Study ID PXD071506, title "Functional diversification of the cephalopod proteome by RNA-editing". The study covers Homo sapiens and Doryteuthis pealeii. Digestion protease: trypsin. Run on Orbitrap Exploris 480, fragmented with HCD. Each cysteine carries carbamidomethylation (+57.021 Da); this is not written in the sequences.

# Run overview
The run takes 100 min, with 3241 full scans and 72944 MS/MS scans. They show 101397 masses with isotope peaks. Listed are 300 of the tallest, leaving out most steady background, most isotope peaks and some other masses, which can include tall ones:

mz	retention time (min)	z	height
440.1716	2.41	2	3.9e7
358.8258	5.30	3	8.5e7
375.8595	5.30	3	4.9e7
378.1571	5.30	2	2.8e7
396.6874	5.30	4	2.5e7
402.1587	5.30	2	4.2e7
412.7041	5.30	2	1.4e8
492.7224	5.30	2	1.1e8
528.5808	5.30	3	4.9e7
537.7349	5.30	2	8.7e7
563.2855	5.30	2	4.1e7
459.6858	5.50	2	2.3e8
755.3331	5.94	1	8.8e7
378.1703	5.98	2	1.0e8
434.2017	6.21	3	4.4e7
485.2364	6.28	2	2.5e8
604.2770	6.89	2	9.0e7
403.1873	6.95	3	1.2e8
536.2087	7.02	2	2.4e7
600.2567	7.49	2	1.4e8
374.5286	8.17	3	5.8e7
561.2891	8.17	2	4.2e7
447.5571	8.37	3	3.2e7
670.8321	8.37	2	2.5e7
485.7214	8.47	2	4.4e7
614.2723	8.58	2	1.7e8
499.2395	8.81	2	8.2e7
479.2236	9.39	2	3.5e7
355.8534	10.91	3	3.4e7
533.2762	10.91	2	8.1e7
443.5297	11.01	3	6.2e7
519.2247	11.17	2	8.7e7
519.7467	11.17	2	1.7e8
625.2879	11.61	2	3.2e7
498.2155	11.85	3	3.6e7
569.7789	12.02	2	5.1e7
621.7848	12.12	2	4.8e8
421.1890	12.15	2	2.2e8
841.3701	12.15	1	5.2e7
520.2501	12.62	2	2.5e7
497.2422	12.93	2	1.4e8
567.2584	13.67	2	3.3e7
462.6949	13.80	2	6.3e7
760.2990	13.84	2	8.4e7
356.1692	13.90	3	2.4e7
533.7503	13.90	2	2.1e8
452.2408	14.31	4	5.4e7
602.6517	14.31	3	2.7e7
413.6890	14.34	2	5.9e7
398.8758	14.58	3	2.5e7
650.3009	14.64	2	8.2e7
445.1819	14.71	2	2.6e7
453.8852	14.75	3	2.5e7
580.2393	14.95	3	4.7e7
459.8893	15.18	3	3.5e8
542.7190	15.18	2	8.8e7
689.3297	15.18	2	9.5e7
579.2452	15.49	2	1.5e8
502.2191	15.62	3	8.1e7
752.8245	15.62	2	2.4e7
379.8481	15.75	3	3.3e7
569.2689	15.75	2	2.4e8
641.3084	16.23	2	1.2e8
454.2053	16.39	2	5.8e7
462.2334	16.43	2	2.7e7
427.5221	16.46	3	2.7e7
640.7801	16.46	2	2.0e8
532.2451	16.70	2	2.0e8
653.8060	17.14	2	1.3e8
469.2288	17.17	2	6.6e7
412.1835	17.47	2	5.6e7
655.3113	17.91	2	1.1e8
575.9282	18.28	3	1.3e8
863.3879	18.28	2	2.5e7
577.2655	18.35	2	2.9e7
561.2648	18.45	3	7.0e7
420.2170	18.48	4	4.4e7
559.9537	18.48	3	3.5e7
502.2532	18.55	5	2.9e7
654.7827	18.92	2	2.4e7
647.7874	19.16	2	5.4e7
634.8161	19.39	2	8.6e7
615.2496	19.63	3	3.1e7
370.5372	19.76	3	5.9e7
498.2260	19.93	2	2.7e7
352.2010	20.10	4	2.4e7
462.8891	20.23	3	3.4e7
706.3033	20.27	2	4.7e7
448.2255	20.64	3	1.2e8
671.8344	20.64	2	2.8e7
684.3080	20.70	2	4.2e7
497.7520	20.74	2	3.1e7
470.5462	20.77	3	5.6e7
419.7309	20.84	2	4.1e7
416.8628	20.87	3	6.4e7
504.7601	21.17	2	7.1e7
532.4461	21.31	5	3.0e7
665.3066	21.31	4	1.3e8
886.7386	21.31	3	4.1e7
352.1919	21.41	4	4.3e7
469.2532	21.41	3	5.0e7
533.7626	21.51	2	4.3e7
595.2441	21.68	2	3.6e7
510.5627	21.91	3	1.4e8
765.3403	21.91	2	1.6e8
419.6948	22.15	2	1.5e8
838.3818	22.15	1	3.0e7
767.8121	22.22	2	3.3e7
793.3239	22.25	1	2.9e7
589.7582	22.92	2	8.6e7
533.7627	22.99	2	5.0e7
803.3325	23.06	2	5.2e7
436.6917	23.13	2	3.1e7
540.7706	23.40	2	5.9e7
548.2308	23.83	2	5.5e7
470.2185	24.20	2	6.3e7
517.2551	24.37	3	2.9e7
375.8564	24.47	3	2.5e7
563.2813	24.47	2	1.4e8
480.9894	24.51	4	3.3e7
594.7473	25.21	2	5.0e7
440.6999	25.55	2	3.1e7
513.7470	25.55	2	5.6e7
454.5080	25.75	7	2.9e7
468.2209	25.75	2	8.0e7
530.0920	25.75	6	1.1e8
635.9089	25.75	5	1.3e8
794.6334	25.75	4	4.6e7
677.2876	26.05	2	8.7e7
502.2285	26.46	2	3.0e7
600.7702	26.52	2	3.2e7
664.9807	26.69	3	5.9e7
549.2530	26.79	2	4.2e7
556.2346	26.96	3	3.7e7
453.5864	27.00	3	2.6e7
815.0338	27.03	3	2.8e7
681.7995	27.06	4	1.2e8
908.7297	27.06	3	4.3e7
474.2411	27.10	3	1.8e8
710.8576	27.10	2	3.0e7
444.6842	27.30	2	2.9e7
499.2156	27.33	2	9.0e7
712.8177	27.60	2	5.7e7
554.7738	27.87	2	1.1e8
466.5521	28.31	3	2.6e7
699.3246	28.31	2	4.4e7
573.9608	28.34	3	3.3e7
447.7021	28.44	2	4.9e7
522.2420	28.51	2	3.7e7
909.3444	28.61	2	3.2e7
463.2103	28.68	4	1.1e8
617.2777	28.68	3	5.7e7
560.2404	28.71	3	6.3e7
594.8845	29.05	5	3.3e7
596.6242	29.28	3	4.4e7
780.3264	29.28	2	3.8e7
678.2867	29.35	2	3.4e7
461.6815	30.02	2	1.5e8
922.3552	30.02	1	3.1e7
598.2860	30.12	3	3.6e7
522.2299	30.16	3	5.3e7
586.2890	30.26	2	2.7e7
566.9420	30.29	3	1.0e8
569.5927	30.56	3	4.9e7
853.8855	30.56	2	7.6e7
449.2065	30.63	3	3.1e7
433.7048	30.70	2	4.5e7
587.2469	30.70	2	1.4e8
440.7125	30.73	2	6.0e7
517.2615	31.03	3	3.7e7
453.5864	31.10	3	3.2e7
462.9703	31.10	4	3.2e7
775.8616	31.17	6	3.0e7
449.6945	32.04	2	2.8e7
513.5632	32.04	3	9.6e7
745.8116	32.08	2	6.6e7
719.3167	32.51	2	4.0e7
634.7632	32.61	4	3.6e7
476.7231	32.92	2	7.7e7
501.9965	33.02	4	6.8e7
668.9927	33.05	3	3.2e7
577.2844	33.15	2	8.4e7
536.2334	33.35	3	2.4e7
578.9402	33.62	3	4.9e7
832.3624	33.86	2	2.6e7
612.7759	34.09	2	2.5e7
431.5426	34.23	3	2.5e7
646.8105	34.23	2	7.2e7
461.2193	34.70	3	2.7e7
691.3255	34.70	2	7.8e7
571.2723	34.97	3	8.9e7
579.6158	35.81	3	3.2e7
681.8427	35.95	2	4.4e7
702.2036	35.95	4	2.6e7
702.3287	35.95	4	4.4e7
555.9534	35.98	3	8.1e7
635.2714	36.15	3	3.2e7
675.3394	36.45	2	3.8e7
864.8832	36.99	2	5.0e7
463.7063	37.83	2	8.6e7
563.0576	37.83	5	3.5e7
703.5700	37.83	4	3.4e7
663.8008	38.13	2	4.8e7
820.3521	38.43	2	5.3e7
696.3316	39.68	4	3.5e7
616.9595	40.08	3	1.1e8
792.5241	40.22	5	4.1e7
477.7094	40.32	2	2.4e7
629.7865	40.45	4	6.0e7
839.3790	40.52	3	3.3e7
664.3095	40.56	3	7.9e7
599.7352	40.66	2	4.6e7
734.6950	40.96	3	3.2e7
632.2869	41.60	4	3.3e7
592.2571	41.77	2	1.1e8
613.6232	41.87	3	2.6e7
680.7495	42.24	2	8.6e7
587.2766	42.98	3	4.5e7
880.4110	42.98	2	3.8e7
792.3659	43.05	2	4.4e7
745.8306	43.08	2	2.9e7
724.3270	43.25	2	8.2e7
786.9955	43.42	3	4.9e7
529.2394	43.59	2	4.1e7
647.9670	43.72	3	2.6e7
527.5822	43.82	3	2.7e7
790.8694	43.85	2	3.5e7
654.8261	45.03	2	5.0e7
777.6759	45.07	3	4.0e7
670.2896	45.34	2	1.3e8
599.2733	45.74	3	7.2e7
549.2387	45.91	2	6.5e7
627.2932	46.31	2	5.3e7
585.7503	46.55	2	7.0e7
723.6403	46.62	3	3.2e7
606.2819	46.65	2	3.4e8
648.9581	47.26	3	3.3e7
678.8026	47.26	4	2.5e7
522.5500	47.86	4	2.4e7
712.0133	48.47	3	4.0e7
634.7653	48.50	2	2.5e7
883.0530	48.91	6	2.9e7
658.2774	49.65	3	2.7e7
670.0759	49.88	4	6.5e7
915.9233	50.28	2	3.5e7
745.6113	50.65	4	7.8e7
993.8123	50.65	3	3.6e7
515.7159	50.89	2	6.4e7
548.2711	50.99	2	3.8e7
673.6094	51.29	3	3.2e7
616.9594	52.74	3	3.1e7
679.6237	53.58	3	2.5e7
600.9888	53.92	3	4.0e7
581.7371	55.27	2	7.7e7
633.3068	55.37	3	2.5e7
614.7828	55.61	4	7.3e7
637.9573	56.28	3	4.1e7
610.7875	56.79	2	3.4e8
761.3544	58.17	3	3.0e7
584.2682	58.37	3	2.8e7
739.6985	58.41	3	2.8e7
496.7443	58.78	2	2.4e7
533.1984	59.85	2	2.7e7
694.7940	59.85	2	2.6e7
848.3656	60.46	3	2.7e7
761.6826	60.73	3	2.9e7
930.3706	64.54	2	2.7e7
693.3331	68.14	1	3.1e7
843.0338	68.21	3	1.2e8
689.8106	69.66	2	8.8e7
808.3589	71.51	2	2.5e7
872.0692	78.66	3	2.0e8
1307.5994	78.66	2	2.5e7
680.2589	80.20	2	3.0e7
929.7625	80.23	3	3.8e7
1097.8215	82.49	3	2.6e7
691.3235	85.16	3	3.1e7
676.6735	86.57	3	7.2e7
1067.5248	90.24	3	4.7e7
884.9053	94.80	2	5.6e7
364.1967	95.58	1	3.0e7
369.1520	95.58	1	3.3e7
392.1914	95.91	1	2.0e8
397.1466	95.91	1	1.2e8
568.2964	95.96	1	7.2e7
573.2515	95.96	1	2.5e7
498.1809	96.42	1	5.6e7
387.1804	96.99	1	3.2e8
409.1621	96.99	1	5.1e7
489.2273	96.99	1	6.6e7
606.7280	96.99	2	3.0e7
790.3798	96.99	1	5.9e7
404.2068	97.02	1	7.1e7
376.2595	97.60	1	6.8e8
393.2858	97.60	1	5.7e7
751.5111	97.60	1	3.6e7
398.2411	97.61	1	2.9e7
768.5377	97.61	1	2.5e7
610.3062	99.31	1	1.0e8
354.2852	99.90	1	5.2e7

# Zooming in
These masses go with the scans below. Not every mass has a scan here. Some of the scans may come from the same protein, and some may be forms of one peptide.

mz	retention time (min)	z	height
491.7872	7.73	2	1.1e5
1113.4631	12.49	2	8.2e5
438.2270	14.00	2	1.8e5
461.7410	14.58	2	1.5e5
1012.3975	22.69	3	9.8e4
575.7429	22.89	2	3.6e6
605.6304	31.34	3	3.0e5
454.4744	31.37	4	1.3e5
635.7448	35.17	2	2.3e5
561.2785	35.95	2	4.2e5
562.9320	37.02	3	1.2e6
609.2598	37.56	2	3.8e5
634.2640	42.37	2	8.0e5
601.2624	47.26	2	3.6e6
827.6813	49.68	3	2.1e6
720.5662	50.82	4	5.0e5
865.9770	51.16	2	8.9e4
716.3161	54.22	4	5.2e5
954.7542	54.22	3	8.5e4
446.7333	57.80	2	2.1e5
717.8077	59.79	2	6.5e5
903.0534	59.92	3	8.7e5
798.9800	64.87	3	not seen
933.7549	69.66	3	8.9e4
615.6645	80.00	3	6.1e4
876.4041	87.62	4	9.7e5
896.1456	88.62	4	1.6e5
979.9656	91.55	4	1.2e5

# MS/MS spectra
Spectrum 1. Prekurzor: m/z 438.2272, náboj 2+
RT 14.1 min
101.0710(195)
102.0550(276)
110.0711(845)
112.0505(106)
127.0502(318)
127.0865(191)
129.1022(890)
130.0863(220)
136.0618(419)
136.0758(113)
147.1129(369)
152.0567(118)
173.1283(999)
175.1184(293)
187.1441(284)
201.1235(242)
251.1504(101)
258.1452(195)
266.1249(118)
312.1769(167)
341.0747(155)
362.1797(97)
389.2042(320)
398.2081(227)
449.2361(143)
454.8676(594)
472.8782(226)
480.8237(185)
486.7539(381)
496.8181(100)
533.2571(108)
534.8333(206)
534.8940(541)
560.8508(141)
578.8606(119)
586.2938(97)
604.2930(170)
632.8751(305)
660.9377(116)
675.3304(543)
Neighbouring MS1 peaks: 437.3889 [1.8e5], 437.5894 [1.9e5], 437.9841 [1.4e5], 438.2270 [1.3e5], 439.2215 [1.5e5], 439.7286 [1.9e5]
Explained peaks: none made
Suggested sequence: none found

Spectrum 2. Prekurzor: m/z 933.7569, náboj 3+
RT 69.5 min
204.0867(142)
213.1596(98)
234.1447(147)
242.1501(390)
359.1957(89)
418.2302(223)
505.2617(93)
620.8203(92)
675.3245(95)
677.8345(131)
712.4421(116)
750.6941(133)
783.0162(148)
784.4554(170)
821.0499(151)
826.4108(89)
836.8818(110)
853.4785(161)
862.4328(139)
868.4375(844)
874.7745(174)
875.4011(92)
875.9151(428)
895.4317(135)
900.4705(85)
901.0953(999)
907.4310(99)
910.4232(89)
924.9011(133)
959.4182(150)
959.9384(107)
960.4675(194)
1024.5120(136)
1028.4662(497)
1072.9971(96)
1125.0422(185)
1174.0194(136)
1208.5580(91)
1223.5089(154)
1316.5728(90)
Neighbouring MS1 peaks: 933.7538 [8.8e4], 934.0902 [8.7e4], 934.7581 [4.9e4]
Explained peaks: none made
Suggested sequence: no peptide assigned

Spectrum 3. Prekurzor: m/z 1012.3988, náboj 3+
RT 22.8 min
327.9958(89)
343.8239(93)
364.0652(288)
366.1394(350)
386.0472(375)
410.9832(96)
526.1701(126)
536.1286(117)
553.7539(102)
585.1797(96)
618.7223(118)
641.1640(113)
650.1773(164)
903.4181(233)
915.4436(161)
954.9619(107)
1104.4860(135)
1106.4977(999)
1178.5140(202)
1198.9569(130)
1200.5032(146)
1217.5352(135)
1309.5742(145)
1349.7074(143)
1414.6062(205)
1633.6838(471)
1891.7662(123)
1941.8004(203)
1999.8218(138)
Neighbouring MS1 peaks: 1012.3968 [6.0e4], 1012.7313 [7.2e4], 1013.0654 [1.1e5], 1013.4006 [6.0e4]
Explained peaks: none made
Suggested sequence: none found

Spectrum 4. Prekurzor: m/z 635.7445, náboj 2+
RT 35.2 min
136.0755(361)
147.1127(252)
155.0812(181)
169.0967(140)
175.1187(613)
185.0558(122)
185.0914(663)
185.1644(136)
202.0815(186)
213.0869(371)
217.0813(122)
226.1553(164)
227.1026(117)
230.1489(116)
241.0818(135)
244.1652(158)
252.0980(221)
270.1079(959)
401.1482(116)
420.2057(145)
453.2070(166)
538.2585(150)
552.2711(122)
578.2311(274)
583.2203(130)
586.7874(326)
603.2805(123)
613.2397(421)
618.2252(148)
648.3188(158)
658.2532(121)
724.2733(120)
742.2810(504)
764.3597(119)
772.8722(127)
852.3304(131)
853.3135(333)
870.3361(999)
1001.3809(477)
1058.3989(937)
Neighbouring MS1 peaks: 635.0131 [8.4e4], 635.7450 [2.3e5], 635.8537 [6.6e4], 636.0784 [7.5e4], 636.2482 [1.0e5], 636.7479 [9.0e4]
Explained peaks: 136.0755 is Imm-Y | 155.0812 is PG internal | 175.1187 is y(1) | 185.0914 is a(2) | 213.0869 is b(2) | 252.0980 is b(3)-18 | 270.1079 is b(3) | 401.1482 is b(4) | 453.2070 is y(3) | 578.2311 is y(9)(2+) | 613.2397 is y(4) | 658.2532 is b(6) | 724.2733 is y(5)-18 | 742.2810 is y(5) | 852.3304 is y(6)-18 | 853.3135 is y(6)-17 | 870.3361 is y(6) | 1001.3809 is y(7) | 1058.3989 is y(8)
Suggested sequence: DPGMQECYDR
Confidence in the match: 0.99
Protein: Guanine nucleotide-binding protein subunit alpha (Q8MUI9, Doryteuthis pealeii)

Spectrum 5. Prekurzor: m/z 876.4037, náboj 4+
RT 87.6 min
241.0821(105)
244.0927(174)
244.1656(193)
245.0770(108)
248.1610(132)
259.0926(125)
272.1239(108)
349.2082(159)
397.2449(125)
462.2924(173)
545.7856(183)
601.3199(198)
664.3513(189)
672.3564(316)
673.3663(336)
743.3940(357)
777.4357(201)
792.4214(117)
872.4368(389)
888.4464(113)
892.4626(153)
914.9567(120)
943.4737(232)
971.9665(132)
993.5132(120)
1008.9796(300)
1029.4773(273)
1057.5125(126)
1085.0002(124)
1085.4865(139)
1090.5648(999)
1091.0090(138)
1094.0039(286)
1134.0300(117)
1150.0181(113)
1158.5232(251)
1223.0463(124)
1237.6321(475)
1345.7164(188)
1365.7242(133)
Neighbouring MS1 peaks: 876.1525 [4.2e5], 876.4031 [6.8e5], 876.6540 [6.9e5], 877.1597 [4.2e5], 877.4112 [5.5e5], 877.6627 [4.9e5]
Explained peaks: 241.0821 is EE-18 internal | 244.0927 is NE internal | 245.0770 is ED internal | 248.1610 is y(2) | 259.0926 is EE internal | 272.1239 is AAE internal | 349.2082 is y(3) | 462.2924 is y(4) | 545.7856 is y(10)(2+) | 601.3199 is b(5) | 664.3513 is y(6) | 672.3564 is b(6) | 743.3940 is b(7) | 777.4357 is y(7) | 792.4214 is y(14)(2+) | 872.4368 is b(8) | 892.4626 is y(8) | 943.4737 is b(9) | 971.9665 is y(17)(2+) | 993.5132 is y(9) | 1029.4773 is y(18)(2+) | 1057.5125 is b(10) | 1085.0002 is y(19)-18(2+) | 1085.4865 is b(29)(3+) | 1090.5648 is y(10) | 1094.0039 is y(19)(2+) | 1150.0181 is y(20)-17(2+) | 1158.5232 is y(20)(2+) | 1223.0463 is y(21)(2+) | 1237.6321 is y(11) | 1365.7242 is y(12)
Suggested sequence: TKEELAAEANEEEDDDEFAKFPTDLSDLTTK with an M+1 precursor
Confidence in the match: 0.99
Protein: Complexin (cpx, Q95PA1, Doryteuthis pealeii)

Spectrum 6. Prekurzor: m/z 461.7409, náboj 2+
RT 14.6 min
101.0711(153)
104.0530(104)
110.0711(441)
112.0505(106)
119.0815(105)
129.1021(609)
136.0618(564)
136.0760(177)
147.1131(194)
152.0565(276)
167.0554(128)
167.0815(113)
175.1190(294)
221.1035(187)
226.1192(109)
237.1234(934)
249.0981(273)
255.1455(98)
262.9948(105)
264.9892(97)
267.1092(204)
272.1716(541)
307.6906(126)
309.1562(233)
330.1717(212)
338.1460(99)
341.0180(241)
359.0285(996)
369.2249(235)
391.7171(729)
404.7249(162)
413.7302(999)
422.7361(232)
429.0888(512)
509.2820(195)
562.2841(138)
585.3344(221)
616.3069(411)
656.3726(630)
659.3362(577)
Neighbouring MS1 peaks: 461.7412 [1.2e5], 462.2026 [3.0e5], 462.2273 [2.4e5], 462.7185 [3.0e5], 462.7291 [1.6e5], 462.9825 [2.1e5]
Explained peaks: 110.0711 is Imm-H | 175.1190 is y(1) | 249.0981 is b(2)-18 | 255.1455 is y(2)-17 | 267.1092 is b(2) | 272.1716 is y(2) | 338.1460 is b(3) | 585.3344 is y(5) | 656.3726 is y(6)
Suggested sequence: EHAALEPR
Confidence in the match: 0.95
Protein: Aconitate hydratase, mitochondrial (ACO2, Q99798, Homo sapiens)

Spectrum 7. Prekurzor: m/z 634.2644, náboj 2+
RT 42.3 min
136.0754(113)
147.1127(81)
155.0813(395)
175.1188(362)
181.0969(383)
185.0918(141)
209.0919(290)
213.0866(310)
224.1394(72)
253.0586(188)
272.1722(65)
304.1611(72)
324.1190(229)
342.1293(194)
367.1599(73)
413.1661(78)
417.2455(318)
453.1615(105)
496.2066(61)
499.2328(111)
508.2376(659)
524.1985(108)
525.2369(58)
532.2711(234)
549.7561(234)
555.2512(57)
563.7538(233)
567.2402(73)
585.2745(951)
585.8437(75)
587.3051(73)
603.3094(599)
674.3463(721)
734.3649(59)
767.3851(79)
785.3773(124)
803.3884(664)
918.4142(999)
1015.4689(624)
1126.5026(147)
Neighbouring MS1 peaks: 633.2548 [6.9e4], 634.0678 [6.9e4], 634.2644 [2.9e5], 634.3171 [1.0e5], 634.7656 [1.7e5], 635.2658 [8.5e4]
Explained peaks: 155.0813 is b(2)-98 | 175.1188 is y(1) | 185.0918 is PD-28 internal | 213.0866 is PD internal | 253.0586 is b(2) | 304.1611 is y(2) | 324.1190 is PDE-18 internal | 342.1293 is PDE internal | 367.1599 is b(4)-98 | 413.1661 is PDEA internal | 417.2455 is y(3) | 496.2066 is b(5)-98 | 499.2328 is y(9)-18(2+) | 508.2376 is y(9)(2+) | 532.2711 is y(4) | 549.7561 is y(10)-98(2+) | 567.2402 is b(6)-98 | 585.2745 is prec-98(2+) | 603.3094 is y(5) | 674.3463 is y(6) | 785.3773 is y(7)-18 | 803.3884 is y(7) | 918.4142 is y(8) | 1015.4689 is y(9)
Suggested sequence: AT[Phospho]PDEAADLER
Confidence in the match: 0.99
Protein: Palmitoyltransferase ZDHHC14 (ZDHHC14, Q8IZN3, Homo sapiens)

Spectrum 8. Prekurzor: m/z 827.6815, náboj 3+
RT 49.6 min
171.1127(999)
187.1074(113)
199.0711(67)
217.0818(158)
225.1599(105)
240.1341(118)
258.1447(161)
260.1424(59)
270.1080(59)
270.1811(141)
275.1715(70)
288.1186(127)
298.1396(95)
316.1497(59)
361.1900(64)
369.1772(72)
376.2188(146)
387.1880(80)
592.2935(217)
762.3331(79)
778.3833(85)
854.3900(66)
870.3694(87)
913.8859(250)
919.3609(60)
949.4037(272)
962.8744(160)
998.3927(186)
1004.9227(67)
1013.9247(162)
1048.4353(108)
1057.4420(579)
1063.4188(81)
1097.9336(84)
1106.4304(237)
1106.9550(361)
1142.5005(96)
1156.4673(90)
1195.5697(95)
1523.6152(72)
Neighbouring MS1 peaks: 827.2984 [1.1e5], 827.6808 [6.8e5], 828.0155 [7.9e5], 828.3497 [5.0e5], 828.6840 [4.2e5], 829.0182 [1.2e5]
Explained peaks: none made
Suggested sequence: no reliable match

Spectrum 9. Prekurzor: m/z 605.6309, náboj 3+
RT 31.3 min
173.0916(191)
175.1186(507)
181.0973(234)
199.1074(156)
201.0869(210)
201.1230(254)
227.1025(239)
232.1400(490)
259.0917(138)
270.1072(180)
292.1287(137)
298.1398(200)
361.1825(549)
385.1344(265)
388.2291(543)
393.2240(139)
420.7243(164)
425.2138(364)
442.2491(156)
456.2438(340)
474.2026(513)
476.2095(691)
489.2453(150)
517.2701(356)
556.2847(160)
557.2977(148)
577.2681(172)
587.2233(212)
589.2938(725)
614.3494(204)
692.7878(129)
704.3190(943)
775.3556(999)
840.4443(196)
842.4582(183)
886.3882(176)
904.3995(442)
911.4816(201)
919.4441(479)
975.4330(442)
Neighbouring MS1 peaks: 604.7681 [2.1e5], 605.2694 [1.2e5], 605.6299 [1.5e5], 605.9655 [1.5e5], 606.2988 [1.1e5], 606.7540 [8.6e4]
Explained peaks: 173.0916 is EA-28 internal | 175.1186 is y(1) | 181.0973 is y(3)(2+) | 199.1074 is EP-28 internal | 201.0869 is EA internal | 227.1025 is EP internal | 232.1400 is y(2) | 259.0917 is EE internal | 298.1398 is PEA internal | 361.1825 is y(3) | 420.7243 is b(7)(2+) | 456.2438 is b(8)(2+) | 476.2095 is y(4) | 556.2847 is b(10)(2+) | 589.2938 is y(5) | 614.3494 is b(5) | 704.3190 is y(6) | 775.3556 is y(7) | 840.4443 is b(7) | 886.3882 is y(8)-18 | 904.3995 is y(8) | 911.4816 is b(8) | 975.4330 is y(9)
Suggested sequence: KVKEEPEAEADLDEGR
Confidence in the match: 0.99
Protein: Complexin (cpx, Q95PA1, Doryteuthis pealeii)

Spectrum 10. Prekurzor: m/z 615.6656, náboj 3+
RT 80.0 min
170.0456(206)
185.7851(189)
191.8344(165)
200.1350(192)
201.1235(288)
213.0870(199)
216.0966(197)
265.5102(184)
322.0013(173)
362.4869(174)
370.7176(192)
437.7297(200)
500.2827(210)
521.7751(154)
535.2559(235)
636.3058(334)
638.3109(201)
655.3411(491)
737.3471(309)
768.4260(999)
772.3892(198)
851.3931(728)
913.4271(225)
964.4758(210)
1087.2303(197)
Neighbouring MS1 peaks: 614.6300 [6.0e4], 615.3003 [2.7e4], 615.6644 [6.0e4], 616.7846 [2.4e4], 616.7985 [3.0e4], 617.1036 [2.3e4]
Explained peaks: 201.1235 is a(2) | 216.0966 is NT internal | 535.2559 is y(4) | 636.3058 is y(5) | 638.3109 is b(6)-17 | 655.3411 is b(6) | 737.3471 is y(6) | 768.4260 is b(7) | 851.3931 is y(7) | 964.4758 is y(8)
Suggested sequence: DLKPSNLLLNTTCDLK
Confidence in the match: 0.90
Protein: Mitogen-activated protein kinase 1 (MAPK1, P28482, Homo sapiens) (or a close relative)

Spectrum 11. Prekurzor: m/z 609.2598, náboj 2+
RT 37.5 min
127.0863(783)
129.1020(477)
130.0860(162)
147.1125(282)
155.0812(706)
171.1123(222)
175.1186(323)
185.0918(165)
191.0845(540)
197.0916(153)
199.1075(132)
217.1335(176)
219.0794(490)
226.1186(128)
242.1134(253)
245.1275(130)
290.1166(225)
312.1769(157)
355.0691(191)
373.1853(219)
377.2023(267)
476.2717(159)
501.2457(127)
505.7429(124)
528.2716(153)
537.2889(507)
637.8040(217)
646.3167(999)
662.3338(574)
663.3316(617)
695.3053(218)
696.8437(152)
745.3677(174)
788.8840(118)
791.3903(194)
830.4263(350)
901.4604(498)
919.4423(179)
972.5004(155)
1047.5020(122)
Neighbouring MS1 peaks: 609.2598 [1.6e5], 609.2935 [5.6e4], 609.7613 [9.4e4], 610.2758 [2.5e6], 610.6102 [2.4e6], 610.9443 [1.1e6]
Explained peaks: 129.1020 is y(1)-18 | 130.0860 is y(1)-17 | 147.1125 is y(1) | 155.0812 is b(2)-64 | 191.0845 is a(2) | 219.0794 is b(2) | 226.1186 is b(3)-64 | 290.1166 is b(3) | 377.2023 is y(3) | 476.2717 is y(4) | 662.3338 is y(6) | 830.4263 is y(8)-98 | 901.4604 is y(9)-98 | 972.5004 is y(10)-98
Suggested sequence: M[Oxidation]AAS[Phospho]VGEVTEK
Confidence in the match: 0.99
Protein: Complexin (cpx, Q95PA1, Doryteuthis pealeii)

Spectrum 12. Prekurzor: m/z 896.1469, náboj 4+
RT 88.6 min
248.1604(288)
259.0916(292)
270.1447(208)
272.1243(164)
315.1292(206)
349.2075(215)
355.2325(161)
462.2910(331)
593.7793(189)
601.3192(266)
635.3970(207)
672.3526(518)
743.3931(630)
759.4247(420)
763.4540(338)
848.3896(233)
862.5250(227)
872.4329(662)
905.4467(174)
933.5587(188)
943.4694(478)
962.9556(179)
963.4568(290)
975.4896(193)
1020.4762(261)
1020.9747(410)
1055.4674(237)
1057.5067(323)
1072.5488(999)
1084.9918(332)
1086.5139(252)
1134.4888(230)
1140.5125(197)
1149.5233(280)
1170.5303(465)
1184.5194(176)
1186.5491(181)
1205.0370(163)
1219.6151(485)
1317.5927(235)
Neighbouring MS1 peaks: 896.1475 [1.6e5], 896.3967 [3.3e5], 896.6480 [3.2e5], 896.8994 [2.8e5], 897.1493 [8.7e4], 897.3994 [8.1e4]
Explained peaks: 248.1604 is y(2) | 259.0916 is EE internal | 272.1243 is AAE internal | 315.1292 is EAN internal | 349.2075 is y(3) | 462.2910 is y(4) | 593.7793 is b(11)(2+) | 601.3192 is b(5) | 672.3526 is b(6) | 743.3931 is b(7) | 759.4247 is y(7)-98 | 872.4329 is b(8) | 905.4467 is y(16)-98(2+) | 943.4694 is b(9) | 962.9556 is y(17)-98(2+) | 963.4568 is y(17)-98(2+) 13C | 975.4896 is y(9)-98 | 1020.4762 is y(18)-98(2+) | 1020.9747 is y(18)-98(2+) 13C | 1055.4674 is y(9)-18 | 1057.5067 is b(10) | 1072.5488 is y(10)-98 | 1084.9918 is y(19)-98(2+) | 1149.5233 is y(20)-98(2+) | 1170.5303 is y(10) | 1186.5491 is b(11) | 1219.6151 is y(11)-98 | 1317.5927 is y(11)
Suggested sequence: TKEELAAEANEEEDDDEFAKFPTDLS[Phospho]DLTTK
Confidence in the match: 0.98
Protein: Complexin (cpx, Q95PA1, Doryteuthis pealeii)

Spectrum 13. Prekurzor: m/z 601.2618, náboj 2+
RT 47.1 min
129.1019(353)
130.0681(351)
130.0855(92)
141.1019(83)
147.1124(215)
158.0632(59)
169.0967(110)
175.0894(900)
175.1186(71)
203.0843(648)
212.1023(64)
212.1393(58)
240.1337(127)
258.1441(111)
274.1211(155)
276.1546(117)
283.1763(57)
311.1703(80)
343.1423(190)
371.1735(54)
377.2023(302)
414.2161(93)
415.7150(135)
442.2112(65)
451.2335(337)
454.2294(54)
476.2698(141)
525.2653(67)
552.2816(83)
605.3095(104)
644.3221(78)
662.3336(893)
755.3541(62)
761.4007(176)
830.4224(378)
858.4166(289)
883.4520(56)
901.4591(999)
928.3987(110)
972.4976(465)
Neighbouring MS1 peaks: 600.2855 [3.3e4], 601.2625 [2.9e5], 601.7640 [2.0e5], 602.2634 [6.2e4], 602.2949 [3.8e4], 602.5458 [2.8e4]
Against scan 11, this peptide measures about 16.00 Da lighter. Recurring here: that scan's y(1), y(3), y(4) and y(6). Shifted by that mass: scan 11's b(2) to 203.0843, b(3) to 274.1211.
Explained peaks: 129.1019 is y(1)-18 | 130.0855 is y(1)-17 | 147.1124 is y(1) | 175.0894 is a(2) | 203.0843 is b(2) | 258.1441 is y(2)-18 | 274.1211 is b(3) | 276.1546 is y(2) | 343.1423 is b(4)-98 | 377.2023 is y(3) | 415.7150 is y(8)-98(2+) | 442.2112 is b(5)-98 | 451.2335 is y(9)-98(2+) | 476.2698 is y(4) | 605.3095 is y(5) | 644.3221 is y(6)-18 | 662.3336 is y(6) | 761.4007 is y(7) | 830.4224 is y(8)-98 | 901.4591 is y(9)-98 | 928.3987 is y(8) | 972.4976 is y(10)-98
Suggested sequence: MAAS[Phospho]VGEVTEK
Confidence in the match: 0.99
Protein: Complexin (cpx, Q95PA1, Doryteuthis pealeii)

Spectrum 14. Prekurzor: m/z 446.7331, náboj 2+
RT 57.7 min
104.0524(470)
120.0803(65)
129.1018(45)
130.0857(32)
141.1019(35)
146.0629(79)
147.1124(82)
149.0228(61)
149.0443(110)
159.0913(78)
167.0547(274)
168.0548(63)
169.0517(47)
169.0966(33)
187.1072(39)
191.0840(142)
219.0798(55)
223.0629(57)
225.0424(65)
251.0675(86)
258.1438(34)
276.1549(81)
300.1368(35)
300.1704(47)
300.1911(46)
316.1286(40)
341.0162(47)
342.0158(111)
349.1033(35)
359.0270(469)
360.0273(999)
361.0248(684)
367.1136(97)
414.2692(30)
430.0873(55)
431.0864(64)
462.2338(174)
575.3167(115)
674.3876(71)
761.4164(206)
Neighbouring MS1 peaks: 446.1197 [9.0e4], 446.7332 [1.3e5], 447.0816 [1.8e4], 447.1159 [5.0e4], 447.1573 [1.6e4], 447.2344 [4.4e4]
Explained peaks: 104.0524 is Imm-M | 129.1018 is y(1)-18 | 130.0857 is y(1)-17 | 147.1124 is y(1) | 159.0913 is Imm-W | 191.0840 is a(2) | 219.0798 is b(2) | 258.1438 is y(2)-18 | 276.1549 is y(2) | 300.1368 is b(3)-18 | 300.1911 is SVI internal | 462.2338 is y(3) | 575.3167 is y(4) | 674.3876 is y(5) | 761.4164 is y(6)
Suggested sequence: MSVIWEK
Confidence in the match: 0.98
Protein: Dihydropyrimidinase (DPYS, Q14117, Homo sapiens)

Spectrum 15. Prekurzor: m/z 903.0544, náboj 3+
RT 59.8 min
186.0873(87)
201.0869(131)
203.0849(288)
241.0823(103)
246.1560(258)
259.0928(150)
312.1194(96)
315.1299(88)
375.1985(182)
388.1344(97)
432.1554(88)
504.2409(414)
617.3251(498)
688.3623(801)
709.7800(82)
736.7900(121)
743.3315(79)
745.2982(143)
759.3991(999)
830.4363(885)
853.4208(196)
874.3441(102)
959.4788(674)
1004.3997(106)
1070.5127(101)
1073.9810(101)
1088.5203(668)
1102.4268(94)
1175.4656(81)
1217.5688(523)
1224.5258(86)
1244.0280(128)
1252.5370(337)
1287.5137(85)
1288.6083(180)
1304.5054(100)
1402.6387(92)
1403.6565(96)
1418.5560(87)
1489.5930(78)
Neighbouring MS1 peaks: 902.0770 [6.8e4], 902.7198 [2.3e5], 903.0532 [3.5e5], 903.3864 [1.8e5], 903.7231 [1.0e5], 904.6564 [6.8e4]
Explained peaks: 186.0873 is NA internal | 201.0869 is AE internal | 203.0849 is b(2) | 241.0823 is EE-18 internal | 246.1560 is y(2) | 259.0928 is EE internal | 315.1299 is ENA internal | 375.1985 is y(3) | 388.1344 is EEE internal | 432.1554 is b(5) | 504.2409 is y(4) | 617.3251 is y(5) | 688.3623 is y(6) | 709.7800 is b(14)(2+) | 736.7900 is b(15)-17(2+) | 745.2982 is b(15)(2+) | 759.3991 is y(7) | 830.4363 is y(8) | 874.3441 is b(17)(2+) | 959.4788 is y(9) | 1004.3997 is b(10) | 1070.5127 is y(10)-18 | 1088.5203 is y(10) | 1175.4656 is b(12) | 1217.5688 is y(11) | 1244.0280 is y(24)-17(2+) | 1252.5370 is y(24)(2+) | 1288.6083 is y(12) | 1304.5054 is b(13) | 1402.6387 is y(13) | 1418.5560 is b(14) | 1489.5930 is b(15)
Suggested sequence: AMGGDEGEKEGNENAEEEAAAIEEAR with an M+1 precursor
Confidence in the match: 0.99
Protein: Complexin (cpx, Q95PA1, Doryteuthis pealeii)

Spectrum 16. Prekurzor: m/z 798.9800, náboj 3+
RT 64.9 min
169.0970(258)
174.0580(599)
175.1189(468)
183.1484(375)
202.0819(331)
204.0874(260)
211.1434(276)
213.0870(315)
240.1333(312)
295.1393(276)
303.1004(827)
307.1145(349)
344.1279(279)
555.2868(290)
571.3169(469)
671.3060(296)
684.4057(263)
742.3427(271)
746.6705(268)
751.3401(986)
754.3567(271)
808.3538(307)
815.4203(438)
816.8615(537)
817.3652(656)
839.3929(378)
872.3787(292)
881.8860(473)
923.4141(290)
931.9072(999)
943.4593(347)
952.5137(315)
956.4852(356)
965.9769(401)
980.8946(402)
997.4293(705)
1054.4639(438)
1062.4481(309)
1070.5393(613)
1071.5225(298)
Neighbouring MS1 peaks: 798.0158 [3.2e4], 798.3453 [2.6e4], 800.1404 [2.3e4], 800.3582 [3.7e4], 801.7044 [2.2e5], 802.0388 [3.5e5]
Explained peaks: none made
Suggested sequence: not identified

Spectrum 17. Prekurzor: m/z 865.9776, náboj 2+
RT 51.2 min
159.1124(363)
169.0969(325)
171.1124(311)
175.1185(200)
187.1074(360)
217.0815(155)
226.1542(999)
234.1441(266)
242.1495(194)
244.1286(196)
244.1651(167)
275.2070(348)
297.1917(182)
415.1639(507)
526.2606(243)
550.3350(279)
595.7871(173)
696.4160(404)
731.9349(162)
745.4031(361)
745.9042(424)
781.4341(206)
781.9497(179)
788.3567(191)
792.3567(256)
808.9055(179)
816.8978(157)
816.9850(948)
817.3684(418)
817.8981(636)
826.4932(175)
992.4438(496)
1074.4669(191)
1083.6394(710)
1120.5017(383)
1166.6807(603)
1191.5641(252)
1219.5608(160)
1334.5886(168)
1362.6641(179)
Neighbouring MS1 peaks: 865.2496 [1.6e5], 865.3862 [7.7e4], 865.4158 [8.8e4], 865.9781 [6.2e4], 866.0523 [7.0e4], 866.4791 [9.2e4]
Explained peaks: none made
Suggested sequence: unknown

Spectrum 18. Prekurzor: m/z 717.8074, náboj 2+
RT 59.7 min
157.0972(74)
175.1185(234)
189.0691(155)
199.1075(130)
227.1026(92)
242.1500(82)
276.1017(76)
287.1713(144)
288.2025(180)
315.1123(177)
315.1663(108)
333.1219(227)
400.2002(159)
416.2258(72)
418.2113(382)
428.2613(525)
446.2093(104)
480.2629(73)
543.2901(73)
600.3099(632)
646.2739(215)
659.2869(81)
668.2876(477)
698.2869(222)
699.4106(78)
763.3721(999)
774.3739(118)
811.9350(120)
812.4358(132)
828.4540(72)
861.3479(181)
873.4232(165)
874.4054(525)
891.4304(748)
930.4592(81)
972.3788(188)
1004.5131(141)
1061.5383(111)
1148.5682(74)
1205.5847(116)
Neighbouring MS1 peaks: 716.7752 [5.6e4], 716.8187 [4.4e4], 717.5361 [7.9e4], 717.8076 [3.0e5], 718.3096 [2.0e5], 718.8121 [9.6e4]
Explained peaks: 175.1185 is y(1) | 189.0691 is b(2) | 242.1500 is IQ internal | 276.1017 is b(3) | 288.2025 is y(2) | 315.1123 is b(4)-18 | 315.1663 is GSGI internal | 333.1219 is b(4) | 418.2113 is a(5) | 428.2613 is y(4)-98 | 446.2093 is b(5) | 543.2901 is y(5)-98 | 600.3099 is y(6)-98 | 698.2869 is y(6) | 763.3721 is y(7)-98 | 861.3479 is y(7) | 891.4304 is y(8)-98 | 972.3788 is y(8)-17 | 1004.5131 is y(9)-98 | 1061.5383 is y(10)-98 | 1148.5682 is y(11)-98 | 1205.5847 is y(12)-98
Suggested sequence: MGSGIQYGDAS[Phospho]LR
Confidence in the match: 0.99
Protein: Ras-related protein Rab-4B (RAB4B, P61018, Homo sapiens)

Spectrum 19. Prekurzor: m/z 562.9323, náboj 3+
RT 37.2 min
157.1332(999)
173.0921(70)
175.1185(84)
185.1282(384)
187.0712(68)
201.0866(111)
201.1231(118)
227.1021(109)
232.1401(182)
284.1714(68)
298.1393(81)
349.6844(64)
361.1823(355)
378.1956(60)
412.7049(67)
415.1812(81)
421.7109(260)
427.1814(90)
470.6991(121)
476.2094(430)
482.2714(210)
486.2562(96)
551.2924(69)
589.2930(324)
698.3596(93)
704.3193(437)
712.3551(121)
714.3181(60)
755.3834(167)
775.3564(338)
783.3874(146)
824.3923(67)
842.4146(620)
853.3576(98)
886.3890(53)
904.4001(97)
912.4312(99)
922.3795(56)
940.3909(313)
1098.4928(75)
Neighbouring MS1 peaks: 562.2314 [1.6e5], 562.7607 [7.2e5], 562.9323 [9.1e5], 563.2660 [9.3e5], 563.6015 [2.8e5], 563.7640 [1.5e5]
Against scan 9, the neutral mass is about 128.10 Da lighter. The peaks in common include that scan's y(1), y(2), y(3), y(4), y(5), y(6), y(7) and y(8). Shifted by that mass: that scan's b(5) to 486.2562 (b(4) here), b(7) to 712.3551 (b(6) here), b(8) to 783.3874 (b(7) here).
Explained peaks: 175.1185 is y(1) | 232.1401 is y(2) | 298.1393 is PEA internal | 361.1823 is y(3) | 415.1812 is ADLD internal | 427.1814 is EPEA internal | 476.2094 is y(4) | 486.2562 is b(4) | 589.2930 is y(5) | 704.3193 is y(6) | 712.3551 is b(6) | 775.3564 is y(7) | 783.3874 is b(7) | 886.3890 is y(8)-18 | 904.4001 is y(8) | 912.4312 is b(8) | 1098.4928 is b(10)
Suggested sequence: VKEEPEAEADLDEGR
Confidence in the match: 0.99
Protein: Complexin (cpx, Q95PA1, Doryteuthis pealeii)

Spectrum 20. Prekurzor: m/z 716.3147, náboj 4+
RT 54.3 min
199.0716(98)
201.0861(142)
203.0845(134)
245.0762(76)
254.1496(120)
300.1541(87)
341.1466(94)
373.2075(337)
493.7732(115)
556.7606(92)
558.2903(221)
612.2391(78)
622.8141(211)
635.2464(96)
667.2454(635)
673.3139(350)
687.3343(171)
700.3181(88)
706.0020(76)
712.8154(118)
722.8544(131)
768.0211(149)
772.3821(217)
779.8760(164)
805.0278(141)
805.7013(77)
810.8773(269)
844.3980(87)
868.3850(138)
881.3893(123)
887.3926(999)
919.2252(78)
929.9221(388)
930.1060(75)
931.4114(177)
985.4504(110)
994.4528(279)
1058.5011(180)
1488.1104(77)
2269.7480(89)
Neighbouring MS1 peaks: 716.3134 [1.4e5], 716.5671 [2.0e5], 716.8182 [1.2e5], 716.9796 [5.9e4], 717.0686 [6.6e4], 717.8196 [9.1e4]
Explained peaks: 201.0861 is AE internal | 203.0845 is b(2) | 245.0762 is DE internal | 493.7732 is y(9)(2+) | 558.2903 is y(10)(2+) | 622.8141 is y(11)(2+) | 687.3343 is y(12)(2+) | 706.0020 is y(19)(3+) | 722.8544 is y(13)(2+) | 768.0211 is y(21)(3+) | 779.8760 is y(14)(2+) | 844.3980 is y(15)(2+) | 868.3850 is y(24)(3+) | 887.3926 is y(25)(3+) | 929.9221 is y(17)(2+) | 985.4504 is y(18)-18(2+) | 994.4528 is y(18)(2+) | 1058.5011 is y(19)(2+)
Suggested sequence: AMGGDEGEKEGNENAEEEAAAIEEARR
Confidence in the match: 0.99
Protein: Complexin (cpx, Q95PA1, Doryteuthis pealeii)

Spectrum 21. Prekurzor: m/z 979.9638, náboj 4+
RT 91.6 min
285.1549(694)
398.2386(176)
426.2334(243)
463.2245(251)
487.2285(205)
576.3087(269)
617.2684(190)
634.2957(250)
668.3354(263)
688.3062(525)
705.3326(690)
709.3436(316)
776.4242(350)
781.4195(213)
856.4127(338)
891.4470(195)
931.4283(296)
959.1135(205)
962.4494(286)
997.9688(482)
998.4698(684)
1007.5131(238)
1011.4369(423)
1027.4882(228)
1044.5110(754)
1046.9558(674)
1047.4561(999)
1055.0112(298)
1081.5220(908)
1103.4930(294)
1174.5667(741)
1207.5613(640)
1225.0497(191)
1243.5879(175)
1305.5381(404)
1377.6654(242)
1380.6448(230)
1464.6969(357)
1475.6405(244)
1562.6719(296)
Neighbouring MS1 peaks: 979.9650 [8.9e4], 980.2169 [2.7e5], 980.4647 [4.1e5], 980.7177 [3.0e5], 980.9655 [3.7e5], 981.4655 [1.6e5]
Explained peaks: none made
Suggested sequence: unidentified

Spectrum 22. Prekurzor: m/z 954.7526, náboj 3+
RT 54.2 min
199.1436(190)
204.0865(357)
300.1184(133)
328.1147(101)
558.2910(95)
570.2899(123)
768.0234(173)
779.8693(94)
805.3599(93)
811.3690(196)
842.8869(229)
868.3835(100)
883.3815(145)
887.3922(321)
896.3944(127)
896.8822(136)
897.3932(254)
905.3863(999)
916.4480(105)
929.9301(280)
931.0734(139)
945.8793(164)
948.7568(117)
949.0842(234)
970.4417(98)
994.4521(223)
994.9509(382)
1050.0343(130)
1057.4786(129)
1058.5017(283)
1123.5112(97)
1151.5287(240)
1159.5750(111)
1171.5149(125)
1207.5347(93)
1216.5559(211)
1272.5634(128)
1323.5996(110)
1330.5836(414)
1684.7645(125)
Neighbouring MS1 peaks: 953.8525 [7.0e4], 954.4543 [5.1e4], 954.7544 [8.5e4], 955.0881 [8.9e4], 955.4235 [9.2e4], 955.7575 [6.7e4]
The same neutral mass as scan 20, in a different charge state and at about the same time. The peaks in common include that scan's y(10)(2+), y(14)(2+), y(17)(2+), y(18)(2+), y(19)(2+), y(24)(3+) and y(25)(3+).
Explained peaks: 558.2910 is y(10)(2+) | 779.8693 is y(14)(2+) | 868.3835 is y(24)(3+) | 887.3922 is y(25)(3+) | 929.9301 is y(17)(2+) | 931.0734 is y(26)(3+) | 948.7568 is prec-18(3+) | 949.0842 is prec-17(3+) | 994.4521 is y(18)(2+) | 994.9509 is y(18)(2+) 13C | 1058.5017 is y(19)(2+) | 1151.5287 is y(21)(2+) | 1207.5347 is y(22)-17(2+) | 1330.5836 is y(25)(2+)
Suggested sequence: AMGGDEGEKEGNENAEEEAAAIEEARR
Confidence in the match: 0.90
Protein: Complexin (cpx, Q95PA1, Doryteuthis pealeii)

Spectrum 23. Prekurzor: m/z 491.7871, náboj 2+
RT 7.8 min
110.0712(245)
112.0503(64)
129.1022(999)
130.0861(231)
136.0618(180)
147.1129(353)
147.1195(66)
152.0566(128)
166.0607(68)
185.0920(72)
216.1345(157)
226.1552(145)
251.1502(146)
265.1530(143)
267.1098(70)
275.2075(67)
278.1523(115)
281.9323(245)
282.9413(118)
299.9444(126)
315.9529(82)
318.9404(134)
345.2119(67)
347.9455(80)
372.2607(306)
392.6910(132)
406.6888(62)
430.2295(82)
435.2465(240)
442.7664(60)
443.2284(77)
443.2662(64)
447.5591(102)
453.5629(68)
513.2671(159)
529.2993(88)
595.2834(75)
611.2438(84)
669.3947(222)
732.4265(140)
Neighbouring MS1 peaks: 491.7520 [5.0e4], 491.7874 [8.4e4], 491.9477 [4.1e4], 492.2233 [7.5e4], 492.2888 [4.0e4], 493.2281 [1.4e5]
Explained peaks: 110.0712 is Imm-H | 129.1022 is y(1)-18 | 130.0861 is y(1)-17 | 147.1129 is y(1) | 251.1502 is b(2) | 275.2075 is y(2) | 435.2465 is y(7)(2+) | 595.2834 is b(5) | 732.4265 is y(6)
Suggested sequence: IHETNLKK
Confidence in the match: 0.90
Protein: Aconitate hydratase, mitochondrial (ACO2, Q99798, Homo sapiens)

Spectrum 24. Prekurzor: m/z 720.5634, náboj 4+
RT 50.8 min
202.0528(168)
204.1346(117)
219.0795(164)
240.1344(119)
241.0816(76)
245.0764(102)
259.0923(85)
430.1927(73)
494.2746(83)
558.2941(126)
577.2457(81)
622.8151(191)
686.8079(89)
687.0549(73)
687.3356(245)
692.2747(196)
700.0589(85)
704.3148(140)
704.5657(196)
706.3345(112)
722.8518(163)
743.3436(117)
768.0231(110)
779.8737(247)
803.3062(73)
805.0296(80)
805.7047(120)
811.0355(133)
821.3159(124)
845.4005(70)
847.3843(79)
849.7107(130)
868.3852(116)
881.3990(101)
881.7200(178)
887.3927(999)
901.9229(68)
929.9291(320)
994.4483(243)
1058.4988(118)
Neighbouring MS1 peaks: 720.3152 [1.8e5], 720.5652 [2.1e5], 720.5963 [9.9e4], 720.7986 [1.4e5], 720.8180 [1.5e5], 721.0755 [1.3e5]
Explained peaks: 219.0795 is b(2) | 241.0816 is EE-18 internal | 245.0764 is DE internal | 259.0923 is EE internal | 558.2941 is y(10)(2+) | 622.8151 is y(11)(2+) | 687.3356 is y(12)(2+) | 704.3148 is prec-64(4+) | 704.5657 is prec-64(4+) 13C | 722.8518 is y(13)(2+) | 768.0231 is y(21)(3+) | 779.8737 is y(14)(2+) | 811.0355 is y(22)(3+) | 868.3852 is y(24)(3+) | 887.3927 is y(25)(3+) | 929.9291 is y(17)(2+) | 994.4483 is y(18)(2+) | 1058.4988 is y(19)(2+)
Suggested sequence: AM[Oxidation]GGDEGEKEGNENAEEEAAAIEEARR with an M+1 precursor
Confidence in the match: 0.80
Protein: Complexin (cpx, Q95PA1, Doryteuthis pealeii), if the peptide is right

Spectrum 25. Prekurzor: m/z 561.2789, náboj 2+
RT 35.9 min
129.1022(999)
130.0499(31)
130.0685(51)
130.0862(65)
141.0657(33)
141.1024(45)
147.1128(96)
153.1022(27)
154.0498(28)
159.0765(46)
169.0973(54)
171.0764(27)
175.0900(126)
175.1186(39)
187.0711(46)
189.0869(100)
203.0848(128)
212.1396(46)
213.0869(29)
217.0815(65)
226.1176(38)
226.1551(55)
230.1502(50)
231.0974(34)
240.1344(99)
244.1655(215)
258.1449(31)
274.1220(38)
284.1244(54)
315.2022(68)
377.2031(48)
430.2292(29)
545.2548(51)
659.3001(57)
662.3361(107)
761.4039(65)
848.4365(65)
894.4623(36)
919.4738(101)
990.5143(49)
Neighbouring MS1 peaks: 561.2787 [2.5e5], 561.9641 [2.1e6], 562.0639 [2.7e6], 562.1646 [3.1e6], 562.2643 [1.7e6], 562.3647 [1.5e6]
Relative to scan 13, this peptide measures about 79.97 Da lighter. Recurring here: scan 13's b(2), b(3), y(1), y(3), y(6) and y(7). Shifted by that mass: that scan's y(8) to 848.4365.
Explained peaks: 129.1022 is y(1)-18 | 130.0862 is y(1)-17 | 147.1128 is y(1) | 175.0900 is a(2) | 203.0848 is b(2) | 258.1449 is y(2)-18 | 274.1220 is b(3) | 377.2031 is y(3) | 662.3361 is y(6) | 761.4039 is y(7) | 848.4365 is y(8) | 919.4738 is y(9) | 990.5143 is y(10)
Suggested sequence: MAASVGEVTEK
Confidence in the match: 0.99
Protein: Complexin (cpx, Q95PA1, Doryteuthis pealeii)

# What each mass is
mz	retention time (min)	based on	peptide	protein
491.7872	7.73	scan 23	IHETNLKK	ACO2
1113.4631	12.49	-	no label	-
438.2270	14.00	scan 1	no label	-
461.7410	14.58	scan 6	EHAALEPR	ACO2
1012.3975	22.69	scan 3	no label	-
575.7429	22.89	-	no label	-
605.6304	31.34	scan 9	KVKEEPEAEADLDEGR	cpx
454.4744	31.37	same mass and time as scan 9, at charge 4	KVKEEPEAEADLDEGR	cpx
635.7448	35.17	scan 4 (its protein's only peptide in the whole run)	DPGMQECYDR	Guanine nucleotide-binding protein subunit alpha (Q8MUI9) (rests on one peptide)
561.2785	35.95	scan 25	MAASVGEVTEK	cpx
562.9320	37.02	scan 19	VKEEPEAEADLDEGR	cpx
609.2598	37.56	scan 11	M[Oxidation]AAS[Phospho]VGEVTEK	cpx
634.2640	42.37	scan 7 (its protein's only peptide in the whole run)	AT[Phospho]PDEAADLER	ZDHHC14 (rests on one peptide)
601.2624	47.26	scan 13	MAAS[Phospho]VGEVTEK	cpx
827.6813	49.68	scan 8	no label	-
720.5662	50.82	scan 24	AM[Oxidation]GGDEGEKEGNENAEEEAAAIEEARR with an M+1 precursor (uncertain)	cpx, if the peptide is right
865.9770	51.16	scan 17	no label	-
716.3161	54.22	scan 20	AMGGDEGEKEGNENAEEEAAAIEEARR	cpx
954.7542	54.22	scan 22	AMGGDEGEKEGNENAEEEAAAIEEARR	cpx
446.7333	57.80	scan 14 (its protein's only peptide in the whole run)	MSVIWEK	DPYS (rests on one peptide)
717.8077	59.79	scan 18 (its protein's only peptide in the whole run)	MGSGIQYGDAS[Phospho]LR	RAB4B (rests on one peptide)
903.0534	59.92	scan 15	AMGGDEGEKEGNENAEEEAAAIEEAR with an M+1 precursor	cpx
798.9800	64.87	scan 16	no label	-
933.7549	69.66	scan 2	no label	-
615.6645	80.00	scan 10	DLKPSNLLLNTTCDLK	MAPK1 (or a close relative)
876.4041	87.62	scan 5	TKEELAAEANEEEDDDEFAKFPTDLSDLTTK with an M+1 precursor	cpx
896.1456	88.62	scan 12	TKEELAAEANEEEDDDEFAKFPTDLS[Phospho]DLTTK	cpx
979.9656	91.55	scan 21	no label	-

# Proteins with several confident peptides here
- Scans 5, 9, 11, 12, 13, 15, 19, 20, 22 and 25: 6 peptides of Complexin (cpx, Q95PA1, Doryteuthis pealeii). These scans cover residues 19-45, 78-93, 100-130 and 138-148 of its 152 residues. Scan 24 may belong here too.
- Scans 6 and 23: 2 peptides of Aconitate hydratase, mitochondrial (ACO2, Q99798, Homo sapiens). These scans cover residues 672-679 and 694-701 of its 780 residues.